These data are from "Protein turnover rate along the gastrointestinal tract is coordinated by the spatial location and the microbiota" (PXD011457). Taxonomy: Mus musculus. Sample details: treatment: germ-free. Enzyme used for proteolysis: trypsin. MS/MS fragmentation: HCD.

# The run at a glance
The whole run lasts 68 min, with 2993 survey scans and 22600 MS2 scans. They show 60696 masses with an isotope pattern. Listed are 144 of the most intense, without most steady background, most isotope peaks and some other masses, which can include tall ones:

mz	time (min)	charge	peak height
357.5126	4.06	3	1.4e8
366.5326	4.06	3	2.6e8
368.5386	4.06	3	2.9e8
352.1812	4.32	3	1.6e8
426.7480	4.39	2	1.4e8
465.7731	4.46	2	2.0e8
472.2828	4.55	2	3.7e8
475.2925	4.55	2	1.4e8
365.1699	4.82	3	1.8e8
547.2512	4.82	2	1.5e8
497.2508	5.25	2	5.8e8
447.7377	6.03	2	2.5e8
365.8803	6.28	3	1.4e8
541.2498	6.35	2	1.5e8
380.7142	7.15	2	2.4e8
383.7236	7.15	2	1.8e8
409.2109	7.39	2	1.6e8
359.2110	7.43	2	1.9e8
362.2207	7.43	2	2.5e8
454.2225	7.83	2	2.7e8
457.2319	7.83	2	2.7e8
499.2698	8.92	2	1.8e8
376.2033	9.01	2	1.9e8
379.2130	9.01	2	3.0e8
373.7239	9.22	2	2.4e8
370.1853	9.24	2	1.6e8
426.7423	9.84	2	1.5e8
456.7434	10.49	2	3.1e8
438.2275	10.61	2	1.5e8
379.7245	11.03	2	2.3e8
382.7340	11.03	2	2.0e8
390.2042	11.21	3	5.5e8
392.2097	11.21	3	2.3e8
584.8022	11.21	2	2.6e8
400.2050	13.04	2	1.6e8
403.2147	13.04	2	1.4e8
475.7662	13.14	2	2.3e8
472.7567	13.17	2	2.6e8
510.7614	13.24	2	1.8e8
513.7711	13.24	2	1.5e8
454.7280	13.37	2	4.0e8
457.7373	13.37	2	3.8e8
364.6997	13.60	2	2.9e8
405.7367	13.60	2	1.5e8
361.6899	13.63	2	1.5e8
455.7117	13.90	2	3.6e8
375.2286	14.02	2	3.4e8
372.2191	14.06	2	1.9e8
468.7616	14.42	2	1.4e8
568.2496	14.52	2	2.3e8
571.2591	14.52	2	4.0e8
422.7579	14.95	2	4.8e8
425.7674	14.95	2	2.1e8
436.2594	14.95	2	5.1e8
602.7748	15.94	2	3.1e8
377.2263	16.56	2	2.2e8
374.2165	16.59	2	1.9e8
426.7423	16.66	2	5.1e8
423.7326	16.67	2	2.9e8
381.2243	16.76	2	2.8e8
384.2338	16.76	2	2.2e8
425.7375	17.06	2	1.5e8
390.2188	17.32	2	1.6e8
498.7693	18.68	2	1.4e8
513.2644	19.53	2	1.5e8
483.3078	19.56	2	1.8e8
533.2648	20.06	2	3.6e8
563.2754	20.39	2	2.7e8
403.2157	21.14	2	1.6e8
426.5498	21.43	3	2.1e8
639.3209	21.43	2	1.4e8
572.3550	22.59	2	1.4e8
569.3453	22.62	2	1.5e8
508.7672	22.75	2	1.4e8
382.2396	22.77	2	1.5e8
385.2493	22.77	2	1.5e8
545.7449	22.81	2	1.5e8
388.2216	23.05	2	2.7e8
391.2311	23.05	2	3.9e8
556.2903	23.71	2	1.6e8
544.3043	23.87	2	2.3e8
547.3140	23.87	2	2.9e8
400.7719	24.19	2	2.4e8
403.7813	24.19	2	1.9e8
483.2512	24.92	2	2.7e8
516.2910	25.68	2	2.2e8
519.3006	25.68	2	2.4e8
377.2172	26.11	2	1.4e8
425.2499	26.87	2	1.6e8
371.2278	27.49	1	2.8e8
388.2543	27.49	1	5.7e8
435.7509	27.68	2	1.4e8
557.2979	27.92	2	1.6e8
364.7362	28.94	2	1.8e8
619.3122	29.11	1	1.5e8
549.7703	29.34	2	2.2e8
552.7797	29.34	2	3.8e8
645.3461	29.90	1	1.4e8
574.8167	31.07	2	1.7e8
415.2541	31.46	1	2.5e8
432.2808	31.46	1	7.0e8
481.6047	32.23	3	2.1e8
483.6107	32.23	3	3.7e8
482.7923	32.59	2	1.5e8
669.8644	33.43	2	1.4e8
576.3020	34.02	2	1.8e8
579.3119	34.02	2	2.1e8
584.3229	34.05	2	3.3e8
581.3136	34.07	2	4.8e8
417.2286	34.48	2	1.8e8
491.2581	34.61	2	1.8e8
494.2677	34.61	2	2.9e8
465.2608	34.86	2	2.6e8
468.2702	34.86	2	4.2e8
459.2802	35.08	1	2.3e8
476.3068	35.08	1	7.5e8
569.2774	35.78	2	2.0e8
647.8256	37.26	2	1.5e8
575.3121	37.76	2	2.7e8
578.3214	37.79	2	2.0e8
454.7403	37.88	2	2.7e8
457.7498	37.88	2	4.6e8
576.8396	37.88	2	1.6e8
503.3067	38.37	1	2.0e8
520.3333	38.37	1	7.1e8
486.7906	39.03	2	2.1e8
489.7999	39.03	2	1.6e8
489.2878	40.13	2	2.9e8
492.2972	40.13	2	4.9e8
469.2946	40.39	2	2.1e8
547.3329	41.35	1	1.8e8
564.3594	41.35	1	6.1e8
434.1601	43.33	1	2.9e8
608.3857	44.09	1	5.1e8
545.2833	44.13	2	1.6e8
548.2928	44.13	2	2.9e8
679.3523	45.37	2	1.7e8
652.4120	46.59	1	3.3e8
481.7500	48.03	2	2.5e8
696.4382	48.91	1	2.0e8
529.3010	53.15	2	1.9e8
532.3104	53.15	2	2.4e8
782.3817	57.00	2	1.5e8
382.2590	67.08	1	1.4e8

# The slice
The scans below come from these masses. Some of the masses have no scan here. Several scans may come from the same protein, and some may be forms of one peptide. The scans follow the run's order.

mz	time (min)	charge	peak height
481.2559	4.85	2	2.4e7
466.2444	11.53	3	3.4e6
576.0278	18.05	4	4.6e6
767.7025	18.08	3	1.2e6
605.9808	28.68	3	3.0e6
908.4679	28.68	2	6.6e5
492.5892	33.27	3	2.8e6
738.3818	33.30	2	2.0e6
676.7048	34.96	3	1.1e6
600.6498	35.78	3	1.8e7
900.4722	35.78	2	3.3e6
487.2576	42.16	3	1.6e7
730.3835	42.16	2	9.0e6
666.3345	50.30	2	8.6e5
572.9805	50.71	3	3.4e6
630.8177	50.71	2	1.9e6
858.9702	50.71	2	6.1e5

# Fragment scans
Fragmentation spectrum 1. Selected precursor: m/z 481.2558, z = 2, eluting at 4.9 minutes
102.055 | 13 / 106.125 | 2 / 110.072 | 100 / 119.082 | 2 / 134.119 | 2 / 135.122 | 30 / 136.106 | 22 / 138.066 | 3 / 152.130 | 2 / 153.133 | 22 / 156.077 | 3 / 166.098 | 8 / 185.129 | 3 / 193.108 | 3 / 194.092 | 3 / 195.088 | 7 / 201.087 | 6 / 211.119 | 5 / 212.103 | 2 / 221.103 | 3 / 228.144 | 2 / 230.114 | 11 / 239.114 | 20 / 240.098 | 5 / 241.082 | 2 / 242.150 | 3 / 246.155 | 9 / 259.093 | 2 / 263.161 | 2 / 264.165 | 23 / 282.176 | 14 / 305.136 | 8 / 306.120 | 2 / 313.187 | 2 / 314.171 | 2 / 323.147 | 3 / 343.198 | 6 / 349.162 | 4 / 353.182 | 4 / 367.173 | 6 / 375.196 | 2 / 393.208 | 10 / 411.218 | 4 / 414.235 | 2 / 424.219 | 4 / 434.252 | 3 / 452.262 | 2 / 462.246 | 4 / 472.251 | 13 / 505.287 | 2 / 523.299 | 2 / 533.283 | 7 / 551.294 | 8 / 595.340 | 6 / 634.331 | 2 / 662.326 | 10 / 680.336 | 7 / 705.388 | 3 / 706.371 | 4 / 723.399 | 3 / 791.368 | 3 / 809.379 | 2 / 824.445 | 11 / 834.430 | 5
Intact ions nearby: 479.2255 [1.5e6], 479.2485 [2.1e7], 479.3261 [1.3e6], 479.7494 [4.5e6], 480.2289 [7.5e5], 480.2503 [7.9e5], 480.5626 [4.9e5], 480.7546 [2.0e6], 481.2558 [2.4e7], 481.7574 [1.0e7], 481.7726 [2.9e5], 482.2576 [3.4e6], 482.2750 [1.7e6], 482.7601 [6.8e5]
Ranking:
  HTQLAEEK(+6) (prob. 99%)
Protein: Myosin-11 (Myh11, O08638)
Assigned peaks:
m/z 102.06: immonium E
m/z 110.07: immonium H
m/z 135.12: y1-H2O
m/z 136.11: y1-NH3
m/z 153.13: y1
m/z 185.13: internal LA
m/z 201.09: internal AE
m/z 211.12: a2
m/z 212.10: internal TQ-H2O
m/z 221.10: b2-H2O
m/z 230.11: internal TQ
m/z 239.11: b2
m/z 241.08: internal EE-H2O
m/z 242.15: internal QL
m/z 259.09: internal EE
m/z 264.17: y2-H2O
m/z 282.18: y2
m/z 313.19: internal QLA
m/z 314.17: internal LAE
m/z 343.20: internal TQL
m/z 349.16: b3-H2O
m/z 367.17: b3
m/z 393.21: y3-H2O
m/z 411.22: y3
m/z 414.24: internal TQLA
m/z 462.25: b4-H2O
m/z 472.25: parent-H2O++
m/z 523.30: a5
m/z 533.28: b5-H2O
m/z 551.29: b5
m/z 595.34: y5
m/z 662.33: b6-H2O
m/z 680.34: b6
m/z 705.39: y6-H2O
m/z 706.37: y6-NH3
m/z 723.40: y6
m/z 791.37: b7-H2O
m/z 809.38: b7
m/z 824.45: y7

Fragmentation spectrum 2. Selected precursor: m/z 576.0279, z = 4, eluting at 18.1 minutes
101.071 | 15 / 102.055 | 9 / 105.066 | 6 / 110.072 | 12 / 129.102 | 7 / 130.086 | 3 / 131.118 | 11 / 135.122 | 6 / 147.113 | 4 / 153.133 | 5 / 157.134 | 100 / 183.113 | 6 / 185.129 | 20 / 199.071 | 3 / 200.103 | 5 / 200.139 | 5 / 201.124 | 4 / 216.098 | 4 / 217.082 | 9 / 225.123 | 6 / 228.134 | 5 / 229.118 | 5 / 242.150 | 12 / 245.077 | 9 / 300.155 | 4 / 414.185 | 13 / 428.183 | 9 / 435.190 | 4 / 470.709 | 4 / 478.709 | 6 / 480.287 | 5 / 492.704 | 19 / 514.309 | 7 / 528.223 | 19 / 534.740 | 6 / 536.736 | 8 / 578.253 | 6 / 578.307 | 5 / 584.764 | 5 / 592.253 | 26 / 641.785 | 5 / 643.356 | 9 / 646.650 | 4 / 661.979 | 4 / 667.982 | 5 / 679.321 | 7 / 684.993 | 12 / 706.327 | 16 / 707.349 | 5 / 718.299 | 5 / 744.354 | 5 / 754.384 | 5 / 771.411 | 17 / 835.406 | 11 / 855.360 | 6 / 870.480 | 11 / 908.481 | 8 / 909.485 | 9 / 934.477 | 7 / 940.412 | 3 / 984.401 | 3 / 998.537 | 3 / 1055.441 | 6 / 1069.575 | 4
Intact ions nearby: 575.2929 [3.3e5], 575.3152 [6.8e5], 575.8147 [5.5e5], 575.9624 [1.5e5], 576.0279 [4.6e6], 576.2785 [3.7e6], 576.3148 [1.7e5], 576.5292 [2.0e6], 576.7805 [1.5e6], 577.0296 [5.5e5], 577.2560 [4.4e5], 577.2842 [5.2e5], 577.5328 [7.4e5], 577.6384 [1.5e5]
Ranking:
  ALDEETRSHEAQVQEM(ox)RQK (prob. 90%)
Protein: Myosin-11 (Myh11, O08638)
Assigned peaks:
m/z 101.07: immonium Q
m/z 102.06: immonium E
m/z 110.07: immonium H
m/z 129.10: y1-H2O
m/z 130.09: y1-NH3
m/z 147.11: y1
m/z 157.13: a2
m/z 185.13: b2
m/z 300.16: b3
m/z 514.31: y4-CH4SO
m/z 578.31: y4
m/z 584.76: b10++
m/z 643.36: y5-CH4SO
m/z 667.98: y16+++
m/z 706.33: y17+++
m/z 707.35: y5
m/z 771.41: y6-CH4SO
m/z 835.41: y6
m/z 870.48: y7-CH4SO
m/z 934.48: y7
m/z 998.54: y8-CH4SO
m/z 1069.58: y9-CH4SO

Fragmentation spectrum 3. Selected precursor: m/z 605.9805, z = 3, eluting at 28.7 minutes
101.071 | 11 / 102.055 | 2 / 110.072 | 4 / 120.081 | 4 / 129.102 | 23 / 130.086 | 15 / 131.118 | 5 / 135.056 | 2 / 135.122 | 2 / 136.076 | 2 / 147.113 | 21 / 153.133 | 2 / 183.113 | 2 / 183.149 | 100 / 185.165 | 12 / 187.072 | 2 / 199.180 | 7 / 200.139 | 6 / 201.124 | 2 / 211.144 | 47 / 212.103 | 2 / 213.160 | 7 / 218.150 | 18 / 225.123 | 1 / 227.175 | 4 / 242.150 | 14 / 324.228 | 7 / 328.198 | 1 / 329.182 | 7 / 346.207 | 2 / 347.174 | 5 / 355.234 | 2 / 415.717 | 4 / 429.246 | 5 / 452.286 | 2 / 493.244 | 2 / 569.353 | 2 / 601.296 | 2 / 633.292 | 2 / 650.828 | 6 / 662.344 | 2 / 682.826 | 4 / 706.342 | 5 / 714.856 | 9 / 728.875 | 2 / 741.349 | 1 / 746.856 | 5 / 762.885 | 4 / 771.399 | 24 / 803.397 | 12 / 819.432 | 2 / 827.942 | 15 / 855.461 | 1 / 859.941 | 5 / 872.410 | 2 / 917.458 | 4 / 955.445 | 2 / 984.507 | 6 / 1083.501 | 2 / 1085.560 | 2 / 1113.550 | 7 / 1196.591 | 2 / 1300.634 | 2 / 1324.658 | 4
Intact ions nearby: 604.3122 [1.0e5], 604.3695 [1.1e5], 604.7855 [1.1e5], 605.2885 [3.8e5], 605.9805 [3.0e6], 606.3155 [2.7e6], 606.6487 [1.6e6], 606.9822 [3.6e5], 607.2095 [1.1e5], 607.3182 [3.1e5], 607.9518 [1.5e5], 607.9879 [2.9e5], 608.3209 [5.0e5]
Ranking:
  PLLQVTRQEEEM(ox)QAK (prob. 99%)
Protein: Myosin-11 (Myh11, O08638)
Assigned peaks:
m/z 101.07: immonium Q
m/z 102.06: immonium E
m/z 129.10: y1-H2O
m/z 130.09: y1-NH3
m/z 147.11: y1
m/z 183.15: a2
m/z 199.18: internal LL-CO
m/z 200.14: y2-H2O
m/z 201.12: y2-NH3
m/z 211.14: b2
m/z 218.15: y2
m/z 227.18: internal LL
m/z 242.15: internal LQ
m/z 324.23: b3
m/z 328.20: y3-H2O
m/z 329.18: y3-NH3
m/z 346.21: y3
m/z 355.23: internal LLQ
m/z 429.25: y4-CH4SO
m/z 452.29: b4
m/z 493.24: y4
m/z 601.30: y10-CH4SO++
m/z 633.29: y10++
m/z 650.83: y11-CH4SO++
m/z 662.34: b11++
m/z 682.83: y11++
m/z 714.86: y12-CH4SO++
m/z 746.86: y12++
m/z 771.40: y13-CH4SO++
m/z 803.40: y13++
m/z 827.94: y14-CH4SO++
m/z 859.94: y14++

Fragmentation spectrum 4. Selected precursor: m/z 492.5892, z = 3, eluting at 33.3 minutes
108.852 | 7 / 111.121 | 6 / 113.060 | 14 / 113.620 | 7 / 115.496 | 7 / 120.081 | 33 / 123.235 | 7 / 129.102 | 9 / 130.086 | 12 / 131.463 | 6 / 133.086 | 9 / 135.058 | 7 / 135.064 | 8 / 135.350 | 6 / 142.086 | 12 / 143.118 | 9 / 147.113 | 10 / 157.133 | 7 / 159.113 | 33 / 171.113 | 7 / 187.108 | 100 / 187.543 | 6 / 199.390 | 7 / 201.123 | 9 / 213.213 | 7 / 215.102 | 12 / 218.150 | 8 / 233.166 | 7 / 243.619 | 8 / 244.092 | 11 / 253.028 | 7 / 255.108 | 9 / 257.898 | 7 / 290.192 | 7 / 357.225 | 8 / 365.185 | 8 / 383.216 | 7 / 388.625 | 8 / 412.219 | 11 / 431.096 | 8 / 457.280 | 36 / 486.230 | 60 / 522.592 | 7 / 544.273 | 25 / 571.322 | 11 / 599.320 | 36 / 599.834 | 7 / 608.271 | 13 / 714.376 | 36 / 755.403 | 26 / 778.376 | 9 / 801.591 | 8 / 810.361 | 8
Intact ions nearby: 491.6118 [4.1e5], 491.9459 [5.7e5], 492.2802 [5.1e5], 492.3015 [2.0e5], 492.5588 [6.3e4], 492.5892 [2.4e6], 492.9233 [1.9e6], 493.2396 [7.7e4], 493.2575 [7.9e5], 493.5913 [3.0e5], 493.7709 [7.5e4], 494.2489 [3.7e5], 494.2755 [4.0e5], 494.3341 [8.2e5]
Ranking:
  DVDRIVGLDQM(ox)AK (prob. 99%)
Protein: Myosin-11 (Myh11, O08638)
Assigned peaks:
m/z 129.10: y1-H2O
m/z 130.09: y1-NH3
m/z 143.12: internal GL-CO
m/z 147.11: y1
m/z 171.11: internal GL
m/z 187.11: a2
m/z 201.12: y2-NH3
m/z 215.10: b2
m/z 218.15: y2
m/z 243.62: b4++
m/z 244.09: internal DQ
m/z 365.19: y3
m/z 486.23: b4
m/z 544.27: y5-CH4SO
m/z 571.32: a5
m/z 599.32: b5
m/z 608.27: y5
m/z 714.38: y7-CH4SO
m/z 755.40: b7
m/z 778.38: y7

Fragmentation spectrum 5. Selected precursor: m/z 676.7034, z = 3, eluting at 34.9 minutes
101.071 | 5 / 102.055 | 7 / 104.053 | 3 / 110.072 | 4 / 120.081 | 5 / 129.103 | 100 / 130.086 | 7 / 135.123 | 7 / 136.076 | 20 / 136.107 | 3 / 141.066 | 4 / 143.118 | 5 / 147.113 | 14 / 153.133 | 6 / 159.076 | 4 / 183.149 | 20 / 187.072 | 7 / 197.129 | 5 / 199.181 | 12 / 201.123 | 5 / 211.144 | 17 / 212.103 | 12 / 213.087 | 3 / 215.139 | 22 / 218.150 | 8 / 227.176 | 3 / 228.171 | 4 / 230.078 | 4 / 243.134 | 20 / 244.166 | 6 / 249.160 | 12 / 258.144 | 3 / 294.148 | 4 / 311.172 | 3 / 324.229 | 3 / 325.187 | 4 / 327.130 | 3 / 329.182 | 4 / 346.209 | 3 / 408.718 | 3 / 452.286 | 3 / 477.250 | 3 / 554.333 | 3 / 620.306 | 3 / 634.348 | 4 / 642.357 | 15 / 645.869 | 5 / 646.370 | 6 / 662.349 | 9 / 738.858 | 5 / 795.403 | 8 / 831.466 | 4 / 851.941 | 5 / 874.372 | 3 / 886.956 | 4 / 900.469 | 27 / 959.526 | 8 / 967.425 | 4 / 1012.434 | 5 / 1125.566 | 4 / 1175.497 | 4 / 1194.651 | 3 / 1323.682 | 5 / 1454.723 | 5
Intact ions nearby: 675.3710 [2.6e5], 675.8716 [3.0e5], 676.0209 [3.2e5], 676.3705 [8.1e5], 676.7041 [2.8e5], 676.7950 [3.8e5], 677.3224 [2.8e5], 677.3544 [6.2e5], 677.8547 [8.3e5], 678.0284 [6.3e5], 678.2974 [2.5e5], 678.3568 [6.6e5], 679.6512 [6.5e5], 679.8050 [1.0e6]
Ranking:
  VKPLLQVTRQEEEMQAK with an M+1 precursor (prob. 99%)
Protein: Myosin-11 (Myh11, O08638)
Assigned peaks:
m/z 101.07: immonium Q
m/z 102.06: immonium E
m/z 104.05: immonium M
m/z 129.10: y1-H2O
m/z 130.09: y1-NH3
m/z 147.11: y1
m/z 201.12: y2-NH3
m/z 211.14: b2-NH3
m/z 218.15: y2
m/z 228.17: b2
m/z 324.23: internal PLL
m/z 329.18: y3-NH3
m/z 346.21: y3
m/z 452.29: internal PLLQ
m/z 477.25: y4
m/z 738.86: y12++
m/z 795.40: y13++
m/z 851.94: y14++
m/z 900.47: y15++

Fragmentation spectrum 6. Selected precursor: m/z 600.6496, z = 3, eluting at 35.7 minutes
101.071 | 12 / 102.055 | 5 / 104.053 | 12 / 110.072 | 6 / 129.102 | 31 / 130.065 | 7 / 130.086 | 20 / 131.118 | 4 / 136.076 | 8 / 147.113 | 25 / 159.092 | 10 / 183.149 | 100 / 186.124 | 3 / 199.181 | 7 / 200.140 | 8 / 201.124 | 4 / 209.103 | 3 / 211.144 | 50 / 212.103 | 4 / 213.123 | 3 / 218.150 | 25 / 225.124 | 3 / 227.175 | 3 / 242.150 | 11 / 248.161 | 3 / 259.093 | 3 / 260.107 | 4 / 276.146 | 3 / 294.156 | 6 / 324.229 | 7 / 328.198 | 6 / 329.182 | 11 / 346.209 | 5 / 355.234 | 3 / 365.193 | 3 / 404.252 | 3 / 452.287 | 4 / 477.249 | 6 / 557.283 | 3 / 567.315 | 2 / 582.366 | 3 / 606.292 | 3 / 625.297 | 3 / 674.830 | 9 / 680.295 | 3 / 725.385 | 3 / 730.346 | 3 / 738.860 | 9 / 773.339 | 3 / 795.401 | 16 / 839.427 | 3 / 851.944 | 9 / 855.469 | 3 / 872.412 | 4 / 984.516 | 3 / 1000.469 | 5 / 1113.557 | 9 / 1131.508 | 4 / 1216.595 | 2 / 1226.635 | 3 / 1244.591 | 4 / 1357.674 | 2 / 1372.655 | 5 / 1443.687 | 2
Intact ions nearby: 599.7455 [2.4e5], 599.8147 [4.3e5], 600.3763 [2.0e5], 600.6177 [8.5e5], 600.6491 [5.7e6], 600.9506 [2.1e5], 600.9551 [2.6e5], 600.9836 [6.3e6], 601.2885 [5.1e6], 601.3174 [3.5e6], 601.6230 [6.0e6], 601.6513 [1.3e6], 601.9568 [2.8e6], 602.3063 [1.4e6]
Relative to scan 3, this peptide measures about 15.99 Da lighter. The peaks in common include that scan's b2, b3, b4, y1, y2 and y3. Shifted by that mass, divided by the ion's charge: that scan's y4 to 477.25, y10++ to 625.30, y11++ to 674.83, y12++ to 738.86, y13++ to 795.40.
Ranking:
  PLLQVTRQEEEMQAK (prob. 99%)
Protein: Myosin-11 (Myh11, O08638)
Assigned peaks:
m/z 101.07: immonium Q
m/z 102.06: immonium E
m/z 104.05: immonium M
m/z 129.10: y1-H2O
m/z 130.09: y1-NH3
m/z 147.11: y1
m/z 183.15: a2
m/z 199.18: internal LL-CO
m/z 200.14: y2-H2O
m/z 201.12: y2-NH3
m/z 211.14: b2
m/z 218.15: y2
m/z 227.18: internal LL
m/z 242.15: internal LQ
m/z 259.09: internal EE
m/z 260.11: internal MQ
m/z 324.23: b3
m/z 328.20: y3-H2O
m/z 329.18: y3-NH3
m/z 346.21: y3
m/z 355.23: internal LLQ
m/z 452.29: b4
m/z 477.25: y4
m/z 606.29: y5
m/z 625.30: y10++
m/z 674.83: y11++
m/z 730.35: y12-NH3++
m/z 738.86: y12++
m/z 795.40: y13++
m/z 851.94: y14++
m/z 1131.51: y9-NH3

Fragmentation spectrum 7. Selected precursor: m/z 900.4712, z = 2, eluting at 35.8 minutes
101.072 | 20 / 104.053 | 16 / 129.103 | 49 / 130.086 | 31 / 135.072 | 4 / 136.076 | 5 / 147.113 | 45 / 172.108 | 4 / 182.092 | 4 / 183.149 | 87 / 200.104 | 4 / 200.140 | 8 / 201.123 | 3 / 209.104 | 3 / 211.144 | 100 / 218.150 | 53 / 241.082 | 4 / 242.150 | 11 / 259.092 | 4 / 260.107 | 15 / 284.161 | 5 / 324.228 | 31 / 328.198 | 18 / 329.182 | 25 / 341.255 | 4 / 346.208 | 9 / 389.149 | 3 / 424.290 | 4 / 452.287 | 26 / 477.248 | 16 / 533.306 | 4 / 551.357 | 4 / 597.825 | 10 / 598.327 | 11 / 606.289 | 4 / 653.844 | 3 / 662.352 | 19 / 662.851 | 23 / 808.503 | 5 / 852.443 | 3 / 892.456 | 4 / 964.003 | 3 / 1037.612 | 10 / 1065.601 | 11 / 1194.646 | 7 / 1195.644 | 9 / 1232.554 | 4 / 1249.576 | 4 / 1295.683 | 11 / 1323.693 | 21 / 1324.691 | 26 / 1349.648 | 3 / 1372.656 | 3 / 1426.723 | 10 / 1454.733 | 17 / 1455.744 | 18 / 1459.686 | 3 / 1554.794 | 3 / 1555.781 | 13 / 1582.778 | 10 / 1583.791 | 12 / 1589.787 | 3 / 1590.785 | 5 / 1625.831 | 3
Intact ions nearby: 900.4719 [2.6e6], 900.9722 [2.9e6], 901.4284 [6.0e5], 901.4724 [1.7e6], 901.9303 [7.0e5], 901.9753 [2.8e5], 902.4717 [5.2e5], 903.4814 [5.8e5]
The same neutral mass as scan 6, in a different charge state and at about the same time. Shared peaks include that scan's b2, b3, b4, y1, y2, y3, y4 and y5.
Ranking:
  PLLQVTRQEEEMQAK (prob. 99%)
Protein: Myosin-11 (Myh11, O08638)
Assigned peaks:
m/z 101.07: immonium Q
m/z 104.05: immonium M
m/z 129.10: y1-H2O
m/z 130.09: y1-NH3
m/z 147.11: y1
m/z 172.11: internal QA-CO
m/z 183.15: a2
m/z 200.10: internal QA
m/z 200.14: y2-H2O
m/z 201.12: y2-NH3
m/z 211.14: b2
m/z 218.15: y2
m/z 241.08: internal EE-H2O
m/z 242.15: internal LQ
m/z 259.09: internal EE
m/z 260.11: internal MQ
m/z 324.23: b3
m/z 328.20: y3-H2O
m/z 329.18: y3-NH3
m/z 346.21: y3
m/z 389.15: internal EMQ
m/z 424.29: a4
m/z 452.29: b4
m/z 477.25: y4
m/z 533.31: b9++
m/z 551.36: b5
m/z 597.83: b10++
m/z 598.33: b10++ M+1
m/z 606.29: y5
m/z 653.84: b11-NH3++
m/z 662.35: b11++
m/z 662.85: b11++ M+1
m/z 808.50: b7
m/z 1037.61: a9
m/z 1065.60: b9
m/z 1194.65: b10
m/z 1195.64: b10 M+1
m/z 1232.55: y10-NH3
m/z 1249.58: y10
m/z 1323.69: b11
m/z 1324.69: b11 M+1
m/z 1454.73: b12
m/z 1455.74: b12 M+1
m/z 1459.69: y12-NH3
m/z 1554.79: a13
m/z 1582.78: b13
m/z 1583.79: b13 M+1
m/z 1589.79: y13
m/z 1590.79: y13 M+1

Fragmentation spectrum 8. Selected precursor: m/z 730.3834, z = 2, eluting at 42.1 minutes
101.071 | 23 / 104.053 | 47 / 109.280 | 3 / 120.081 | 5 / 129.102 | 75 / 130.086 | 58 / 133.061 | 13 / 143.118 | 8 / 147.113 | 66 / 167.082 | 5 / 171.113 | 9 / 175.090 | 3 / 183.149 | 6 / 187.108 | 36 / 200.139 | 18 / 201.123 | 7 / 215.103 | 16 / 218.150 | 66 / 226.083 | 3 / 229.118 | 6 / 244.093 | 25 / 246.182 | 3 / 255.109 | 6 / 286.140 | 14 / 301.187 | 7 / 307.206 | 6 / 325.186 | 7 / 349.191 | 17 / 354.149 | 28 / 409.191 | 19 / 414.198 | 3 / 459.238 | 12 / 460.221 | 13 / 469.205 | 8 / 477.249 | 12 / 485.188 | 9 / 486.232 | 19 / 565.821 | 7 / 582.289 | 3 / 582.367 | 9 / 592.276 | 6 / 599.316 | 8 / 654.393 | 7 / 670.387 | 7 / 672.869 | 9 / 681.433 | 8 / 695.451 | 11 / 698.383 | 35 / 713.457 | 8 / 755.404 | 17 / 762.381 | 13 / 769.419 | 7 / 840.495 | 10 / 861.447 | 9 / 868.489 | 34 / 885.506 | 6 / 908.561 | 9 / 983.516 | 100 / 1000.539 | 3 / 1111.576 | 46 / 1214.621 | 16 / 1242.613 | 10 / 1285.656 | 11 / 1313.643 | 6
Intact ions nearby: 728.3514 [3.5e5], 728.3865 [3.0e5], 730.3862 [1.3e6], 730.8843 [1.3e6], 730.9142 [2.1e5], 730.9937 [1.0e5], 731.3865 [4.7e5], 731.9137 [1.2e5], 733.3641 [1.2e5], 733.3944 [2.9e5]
Relative to scan 4, this peptide measures about 15.99 Da lighter. The peaks in common include that scan's b2, b4, b5, b7, y1 and y2. Moved by the same mass: that scan's y3 to 349.19, y5 to 592.28, y7 to 762.38.
Ranking:
  DVDRIVGLDQMAK (prob. 99%)
Protein: Myosin-11 (Myh11, O08638)
Assigned peaks:
m/z 101.07: immonium Q
m/z 104.05: immonium M
m/z 129.10: y1-H2O
m/z 130.09: y1-NH3
m/z 143.12: internal GL-CO
m/z 147.11: y1
m/z 171.11: internal GL
m/z 187.11: a2
m/z 200.14: y2-H2O
m/z 201.12: y2-NH3
m/z 215.10: b2
m/z 218.15: y2
m/z 229.12: internal LD
m/z 244.09: internal DQ
m/z 286.14: internal GLD
m/z 349.19: y3
m/z 414.20: internal GLDQ
m/z 459.24: y4-H2O
m/z 460.22: y4-NH3
m/z 469.21: b4-NH3
m/z 477.25: y4
m/z 486.23: b4
m/z 565.82: y10++
m/z 582.29: b5-NH3
m/z 592.28: y5
m/z 599.32: b5
m/z 670.39: a6
m/z 672.87: y12++
m/z 698.38: b6
m/z 755.40: b7
m/z 762.38: y7
m/z 840.50: a8
m/z 861.45: y8
m/z 868.49: b8
m/z 983.52: b9
m/z 1111.58: b10
m/z 1214.62: a11
m/z 1242.61: b11
m/z 1285.66: a12
m/z 1313.64: b12

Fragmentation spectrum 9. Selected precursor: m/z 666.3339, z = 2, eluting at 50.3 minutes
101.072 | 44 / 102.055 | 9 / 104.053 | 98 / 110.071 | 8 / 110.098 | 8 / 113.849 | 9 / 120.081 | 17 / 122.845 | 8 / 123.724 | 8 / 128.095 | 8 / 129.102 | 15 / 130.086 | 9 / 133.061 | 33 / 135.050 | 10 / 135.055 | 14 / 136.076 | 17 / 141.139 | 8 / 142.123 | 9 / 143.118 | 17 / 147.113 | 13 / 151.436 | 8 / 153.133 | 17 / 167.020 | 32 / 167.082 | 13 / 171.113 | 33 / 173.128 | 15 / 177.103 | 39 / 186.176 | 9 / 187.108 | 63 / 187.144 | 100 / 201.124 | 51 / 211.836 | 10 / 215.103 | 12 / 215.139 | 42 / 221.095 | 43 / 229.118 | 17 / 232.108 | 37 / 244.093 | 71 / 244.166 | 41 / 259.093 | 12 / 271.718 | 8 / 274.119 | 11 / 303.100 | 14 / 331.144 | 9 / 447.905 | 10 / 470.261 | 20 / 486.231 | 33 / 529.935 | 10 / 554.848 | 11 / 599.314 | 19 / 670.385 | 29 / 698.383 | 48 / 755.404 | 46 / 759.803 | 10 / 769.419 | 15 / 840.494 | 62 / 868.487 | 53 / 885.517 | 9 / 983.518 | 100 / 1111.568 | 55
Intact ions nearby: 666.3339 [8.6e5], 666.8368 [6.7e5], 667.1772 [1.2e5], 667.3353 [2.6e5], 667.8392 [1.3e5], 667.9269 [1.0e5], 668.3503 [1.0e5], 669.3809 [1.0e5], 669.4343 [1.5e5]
Relative to scan 8, this peptide measures about 128.10 Da lighter. Shared peaks include that scan's b2, b4, b5, b6, b7, b8, b9 and b10. Moved by the same mass: scan 8's y3 to 221.10 (y2 here).
Ranking:
  DVDRIVGLDQMA (prob. 99%)
Protein: Myosin-11 (Myh11, O08638)
Assigned peaks:
m/z 101.07: immonium Q
m/z 104.05: immonium M
m/z 187.11: a2
m/z 215.10: b2
m/z 221.10: y2
m/z 331.14: y3-H2O
m/z 486.23: b4
m/z 599.31: b5
m/z 670.39: a6
m/z 698.38: b6
m/z 755.40: b7
m/z 840.49: a8
m/z 868.49: b8
m/z 983.52: b9
m/z 1111.57: b10

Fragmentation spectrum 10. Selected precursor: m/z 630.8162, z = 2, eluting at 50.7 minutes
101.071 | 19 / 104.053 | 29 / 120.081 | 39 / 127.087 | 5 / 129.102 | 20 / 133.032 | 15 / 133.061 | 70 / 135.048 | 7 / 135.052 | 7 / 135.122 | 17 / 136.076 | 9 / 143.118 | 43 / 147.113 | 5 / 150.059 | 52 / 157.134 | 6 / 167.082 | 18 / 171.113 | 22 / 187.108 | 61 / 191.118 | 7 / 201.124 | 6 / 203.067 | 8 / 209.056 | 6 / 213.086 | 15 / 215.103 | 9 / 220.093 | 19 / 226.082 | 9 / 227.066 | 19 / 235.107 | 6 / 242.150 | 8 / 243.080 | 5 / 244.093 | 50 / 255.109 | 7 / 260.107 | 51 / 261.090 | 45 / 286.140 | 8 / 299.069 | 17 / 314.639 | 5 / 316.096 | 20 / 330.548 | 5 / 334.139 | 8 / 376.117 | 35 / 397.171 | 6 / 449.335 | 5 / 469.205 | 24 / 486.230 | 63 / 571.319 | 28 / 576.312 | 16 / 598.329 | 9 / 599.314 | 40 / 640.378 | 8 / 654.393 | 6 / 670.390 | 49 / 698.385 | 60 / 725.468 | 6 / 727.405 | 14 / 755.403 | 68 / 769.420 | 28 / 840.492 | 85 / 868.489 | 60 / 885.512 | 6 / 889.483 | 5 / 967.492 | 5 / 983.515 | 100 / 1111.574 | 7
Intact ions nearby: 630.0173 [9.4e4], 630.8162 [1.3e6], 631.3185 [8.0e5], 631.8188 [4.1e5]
Compared with scan 9, the neutral mass is about 71.04 Da lighter. Shared peaks include that scan's b2, b4, b5, b6, b7, b8, b9 and b10. Moved by the same mass: scan 9's y2 to 150.06 (y1 here).
Ranking:
  DVDRIVGLDQM (prob. 99%)
Protein: Myosin-11 (Myh11, O08638)
Assigned peaks:
m/z 101.07: immonium Q
m/z 104.05: immonium M
m/z 143.12: internal GL-CO
m/z 150.06: y1
m/z 171.11: internal GL
m/z 187.11: a2
m/z 215.10: b2
m/z 244.09: internal DQ
m/z 260.11: y2-H2O
m/z 261.09: y2-NH3
m/z 286.14: internal GLD
m/z 376.12: y3-NH3
m/z 469.21: b4-NH3
m/z 486.23: b4
m/z 571.32: a5
m/z 599.31: b5
m/z 670.39: a6
m/z 698.39: b6
m/z 727.41: a7
m/z 755.40: b7
m/z 840.49: a8
m/z 868.49: b8
m/z 983.52: b9
m/z 1111.57: b10

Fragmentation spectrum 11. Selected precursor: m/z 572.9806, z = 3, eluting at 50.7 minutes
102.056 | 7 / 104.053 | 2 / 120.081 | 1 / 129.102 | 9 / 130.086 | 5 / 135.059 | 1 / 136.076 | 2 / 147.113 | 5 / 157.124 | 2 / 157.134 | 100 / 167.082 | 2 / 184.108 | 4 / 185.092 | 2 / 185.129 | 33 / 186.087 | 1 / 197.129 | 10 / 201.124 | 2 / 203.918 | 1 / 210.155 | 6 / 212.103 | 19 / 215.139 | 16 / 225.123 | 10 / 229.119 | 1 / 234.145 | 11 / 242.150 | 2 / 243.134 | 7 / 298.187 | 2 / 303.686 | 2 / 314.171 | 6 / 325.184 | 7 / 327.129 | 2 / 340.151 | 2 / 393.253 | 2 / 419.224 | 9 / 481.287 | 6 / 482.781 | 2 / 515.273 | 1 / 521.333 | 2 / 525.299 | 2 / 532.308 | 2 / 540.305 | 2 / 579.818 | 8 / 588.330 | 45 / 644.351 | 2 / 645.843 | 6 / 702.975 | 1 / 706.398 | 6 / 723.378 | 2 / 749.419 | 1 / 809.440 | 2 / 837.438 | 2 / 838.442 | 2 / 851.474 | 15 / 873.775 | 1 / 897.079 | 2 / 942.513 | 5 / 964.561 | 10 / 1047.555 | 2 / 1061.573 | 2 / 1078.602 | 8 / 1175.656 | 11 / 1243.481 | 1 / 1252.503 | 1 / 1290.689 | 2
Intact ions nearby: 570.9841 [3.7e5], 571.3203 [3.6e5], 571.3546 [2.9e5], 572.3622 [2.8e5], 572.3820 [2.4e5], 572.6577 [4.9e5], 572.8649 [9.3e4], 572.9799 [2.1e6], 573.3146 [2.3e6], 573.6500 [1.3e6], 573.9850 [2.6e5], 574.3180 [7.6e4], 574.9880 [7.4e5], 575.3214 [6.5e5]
Ranking:
  ALELDPNLYRIGQSK (prob. 99%)
Protein: Myosin-11 (Myh11, O08638) (or a close relative)
Assigned peaks:
m/z 102.06: immonium E
m/z 129.10: y1-H2O
m/z 130.09: y1-NH3
m/z 136.08: immonium Y
m/z 147.11: y1
m/z 157.13: a2
m/z 184.11: internal PN-CO
m/z 185.13: b2
m/z 186.09: internal GQ
m/z 201.12: internal LD-CO
m/z 212.10: internal PN
m/z 215.14: internal LE-CO
m/z 225.12: internal LE-H2O
m/z 229.12: internal LD
m/z 234.15: y2
m/z 243.13: internal LE
m/z 314.17: b3
m/z 325.18: internal PNL
m/z 327.13: internal DPN
m/z 419.22: y4
m/z 482.78: y8++
m/z 532.31: y5
m/z 579.82: y10-NH3++
m/z 588.33: y10++
m/z 644.35: internal PNLYR
m/z 645.84: y11++
m/z 851.47: y7
m/z 964.56: y8
m/z 1061.57: y9-NH3
m/z 1078.60: y9
m/z 1175.66: y10
m/z 1290.69: y11

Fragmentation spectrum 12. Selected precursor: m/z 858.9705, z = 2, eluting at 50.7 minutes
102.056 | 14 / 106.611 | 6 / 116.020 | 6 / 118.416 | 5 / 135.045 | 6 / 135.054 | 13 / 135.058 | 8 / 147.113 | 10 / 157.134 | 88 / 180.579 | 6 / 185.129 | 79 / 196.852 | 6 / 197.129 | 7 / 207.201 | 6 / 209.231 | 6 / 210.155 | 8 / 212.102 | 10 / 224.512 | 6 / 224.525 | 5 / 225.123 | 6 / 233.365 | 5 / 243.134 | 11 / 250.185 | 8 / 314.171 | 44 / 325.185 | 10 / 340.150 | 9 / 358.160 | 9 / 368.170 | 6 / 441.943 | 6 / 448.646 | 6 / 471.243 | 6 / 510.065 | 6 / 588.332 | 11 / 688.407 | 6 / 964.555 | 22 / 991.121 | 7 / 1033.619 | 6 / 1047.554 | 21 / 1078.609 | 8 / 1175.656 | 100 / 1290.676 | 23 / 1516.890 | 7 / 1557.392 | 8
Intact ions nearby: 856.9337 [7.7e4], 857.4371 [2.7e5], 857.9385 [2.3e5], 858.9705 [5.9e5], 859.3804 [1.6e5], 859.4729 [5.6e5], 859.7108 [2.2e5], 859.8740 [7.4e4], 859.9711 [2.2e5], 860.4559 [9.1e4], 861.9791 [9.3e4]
Same neutral mass as scan 11, at another charge and at about the same time. Shared peaks include scan 11's b2, b3, y1, y8, y9, y10, y10++ and y11.
Ranking:
  ALELDPNLYRIGQSK (prob. 99%)
Protein: Myosin-11 (Myh11, O08638) (or a close relative)
Assigned peaks:
m/z 102.06: immonium E
m/z 147.11: y1
m/z 157.13: a2
m/z 185.13: b2
m/z 212.10: internal PN
m/z 225.12: internal LE-H2O
m/z 243.13: internal LE
m/z 314.17: b3
m/z 325.19: internal PNL
m/z 340.15: internal ELD-H2O
m/z 358.16: internal ELD
m/z 471.24: internal LELD
m/z 588.33: y10++
m/z 688.41: y6
m/z 964.56: y8
m/z 1078.61: y9
m/z 1175.66: y10
m/z 1290.68: y11

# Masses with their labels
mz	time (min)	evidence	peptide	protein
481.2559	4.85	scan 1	HTQLAEEK(+6)	Myh11
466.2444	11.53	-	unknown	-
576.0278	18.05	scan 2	ALDEETRSHEAQVQEM(ox)RQK	Myh11
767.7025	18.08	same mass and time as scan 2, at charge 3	ALDEETRSHEAQVQEM(ox)RQK	Myh11
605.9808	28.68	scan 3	PLLQVTRQEEEM(ox)QAK	Myh11
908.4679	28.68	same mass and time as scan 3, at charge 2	PLLQVTRQEEEM(ox)QAK	Myh11
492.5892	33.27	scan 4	DVDRIVGLDQM(ox)AK	Myh11
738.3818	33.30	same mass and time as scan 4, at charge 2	DVDRIVGLDQM(ox)AK	Myh11
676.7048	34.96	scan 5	VKPLLQVTRQEEEMQAK with an M+1 precursor	Myh11
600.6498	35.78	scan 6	PLLQVTRQEEEMQAK	Myh11
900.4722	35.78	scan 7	PLLQVTRQEEEMQAK	Myh11
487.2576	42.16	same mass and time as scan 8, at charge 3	DVDRIVGLDQMAK	Myh11
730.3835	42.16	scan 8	DVDRIVGLDQMAK	Myh11
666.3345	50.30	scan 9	DVDRIVGLDQMA	Myh11
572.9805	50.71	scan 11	ALELDPNLYRIGQSK	Myh11 (or a close relative)
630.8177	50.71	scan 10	DVDRIVGLDQM	Myh11
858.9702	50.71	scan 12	ALELDPNLYRIGQSK	Myh11 (or a close relative)

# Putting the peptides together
- Scans 1, 2, 3, 4, 5, 6, 7, 8, 9, 10, 11 and 12: 8 peptides of Myosin-11 (Myh11, O08638). These scans cover residues 621-633, 753-767, 841-857, 882-889 and 1182-1200 of its 1972 residues. 1 of the peptides could also come from a close relative.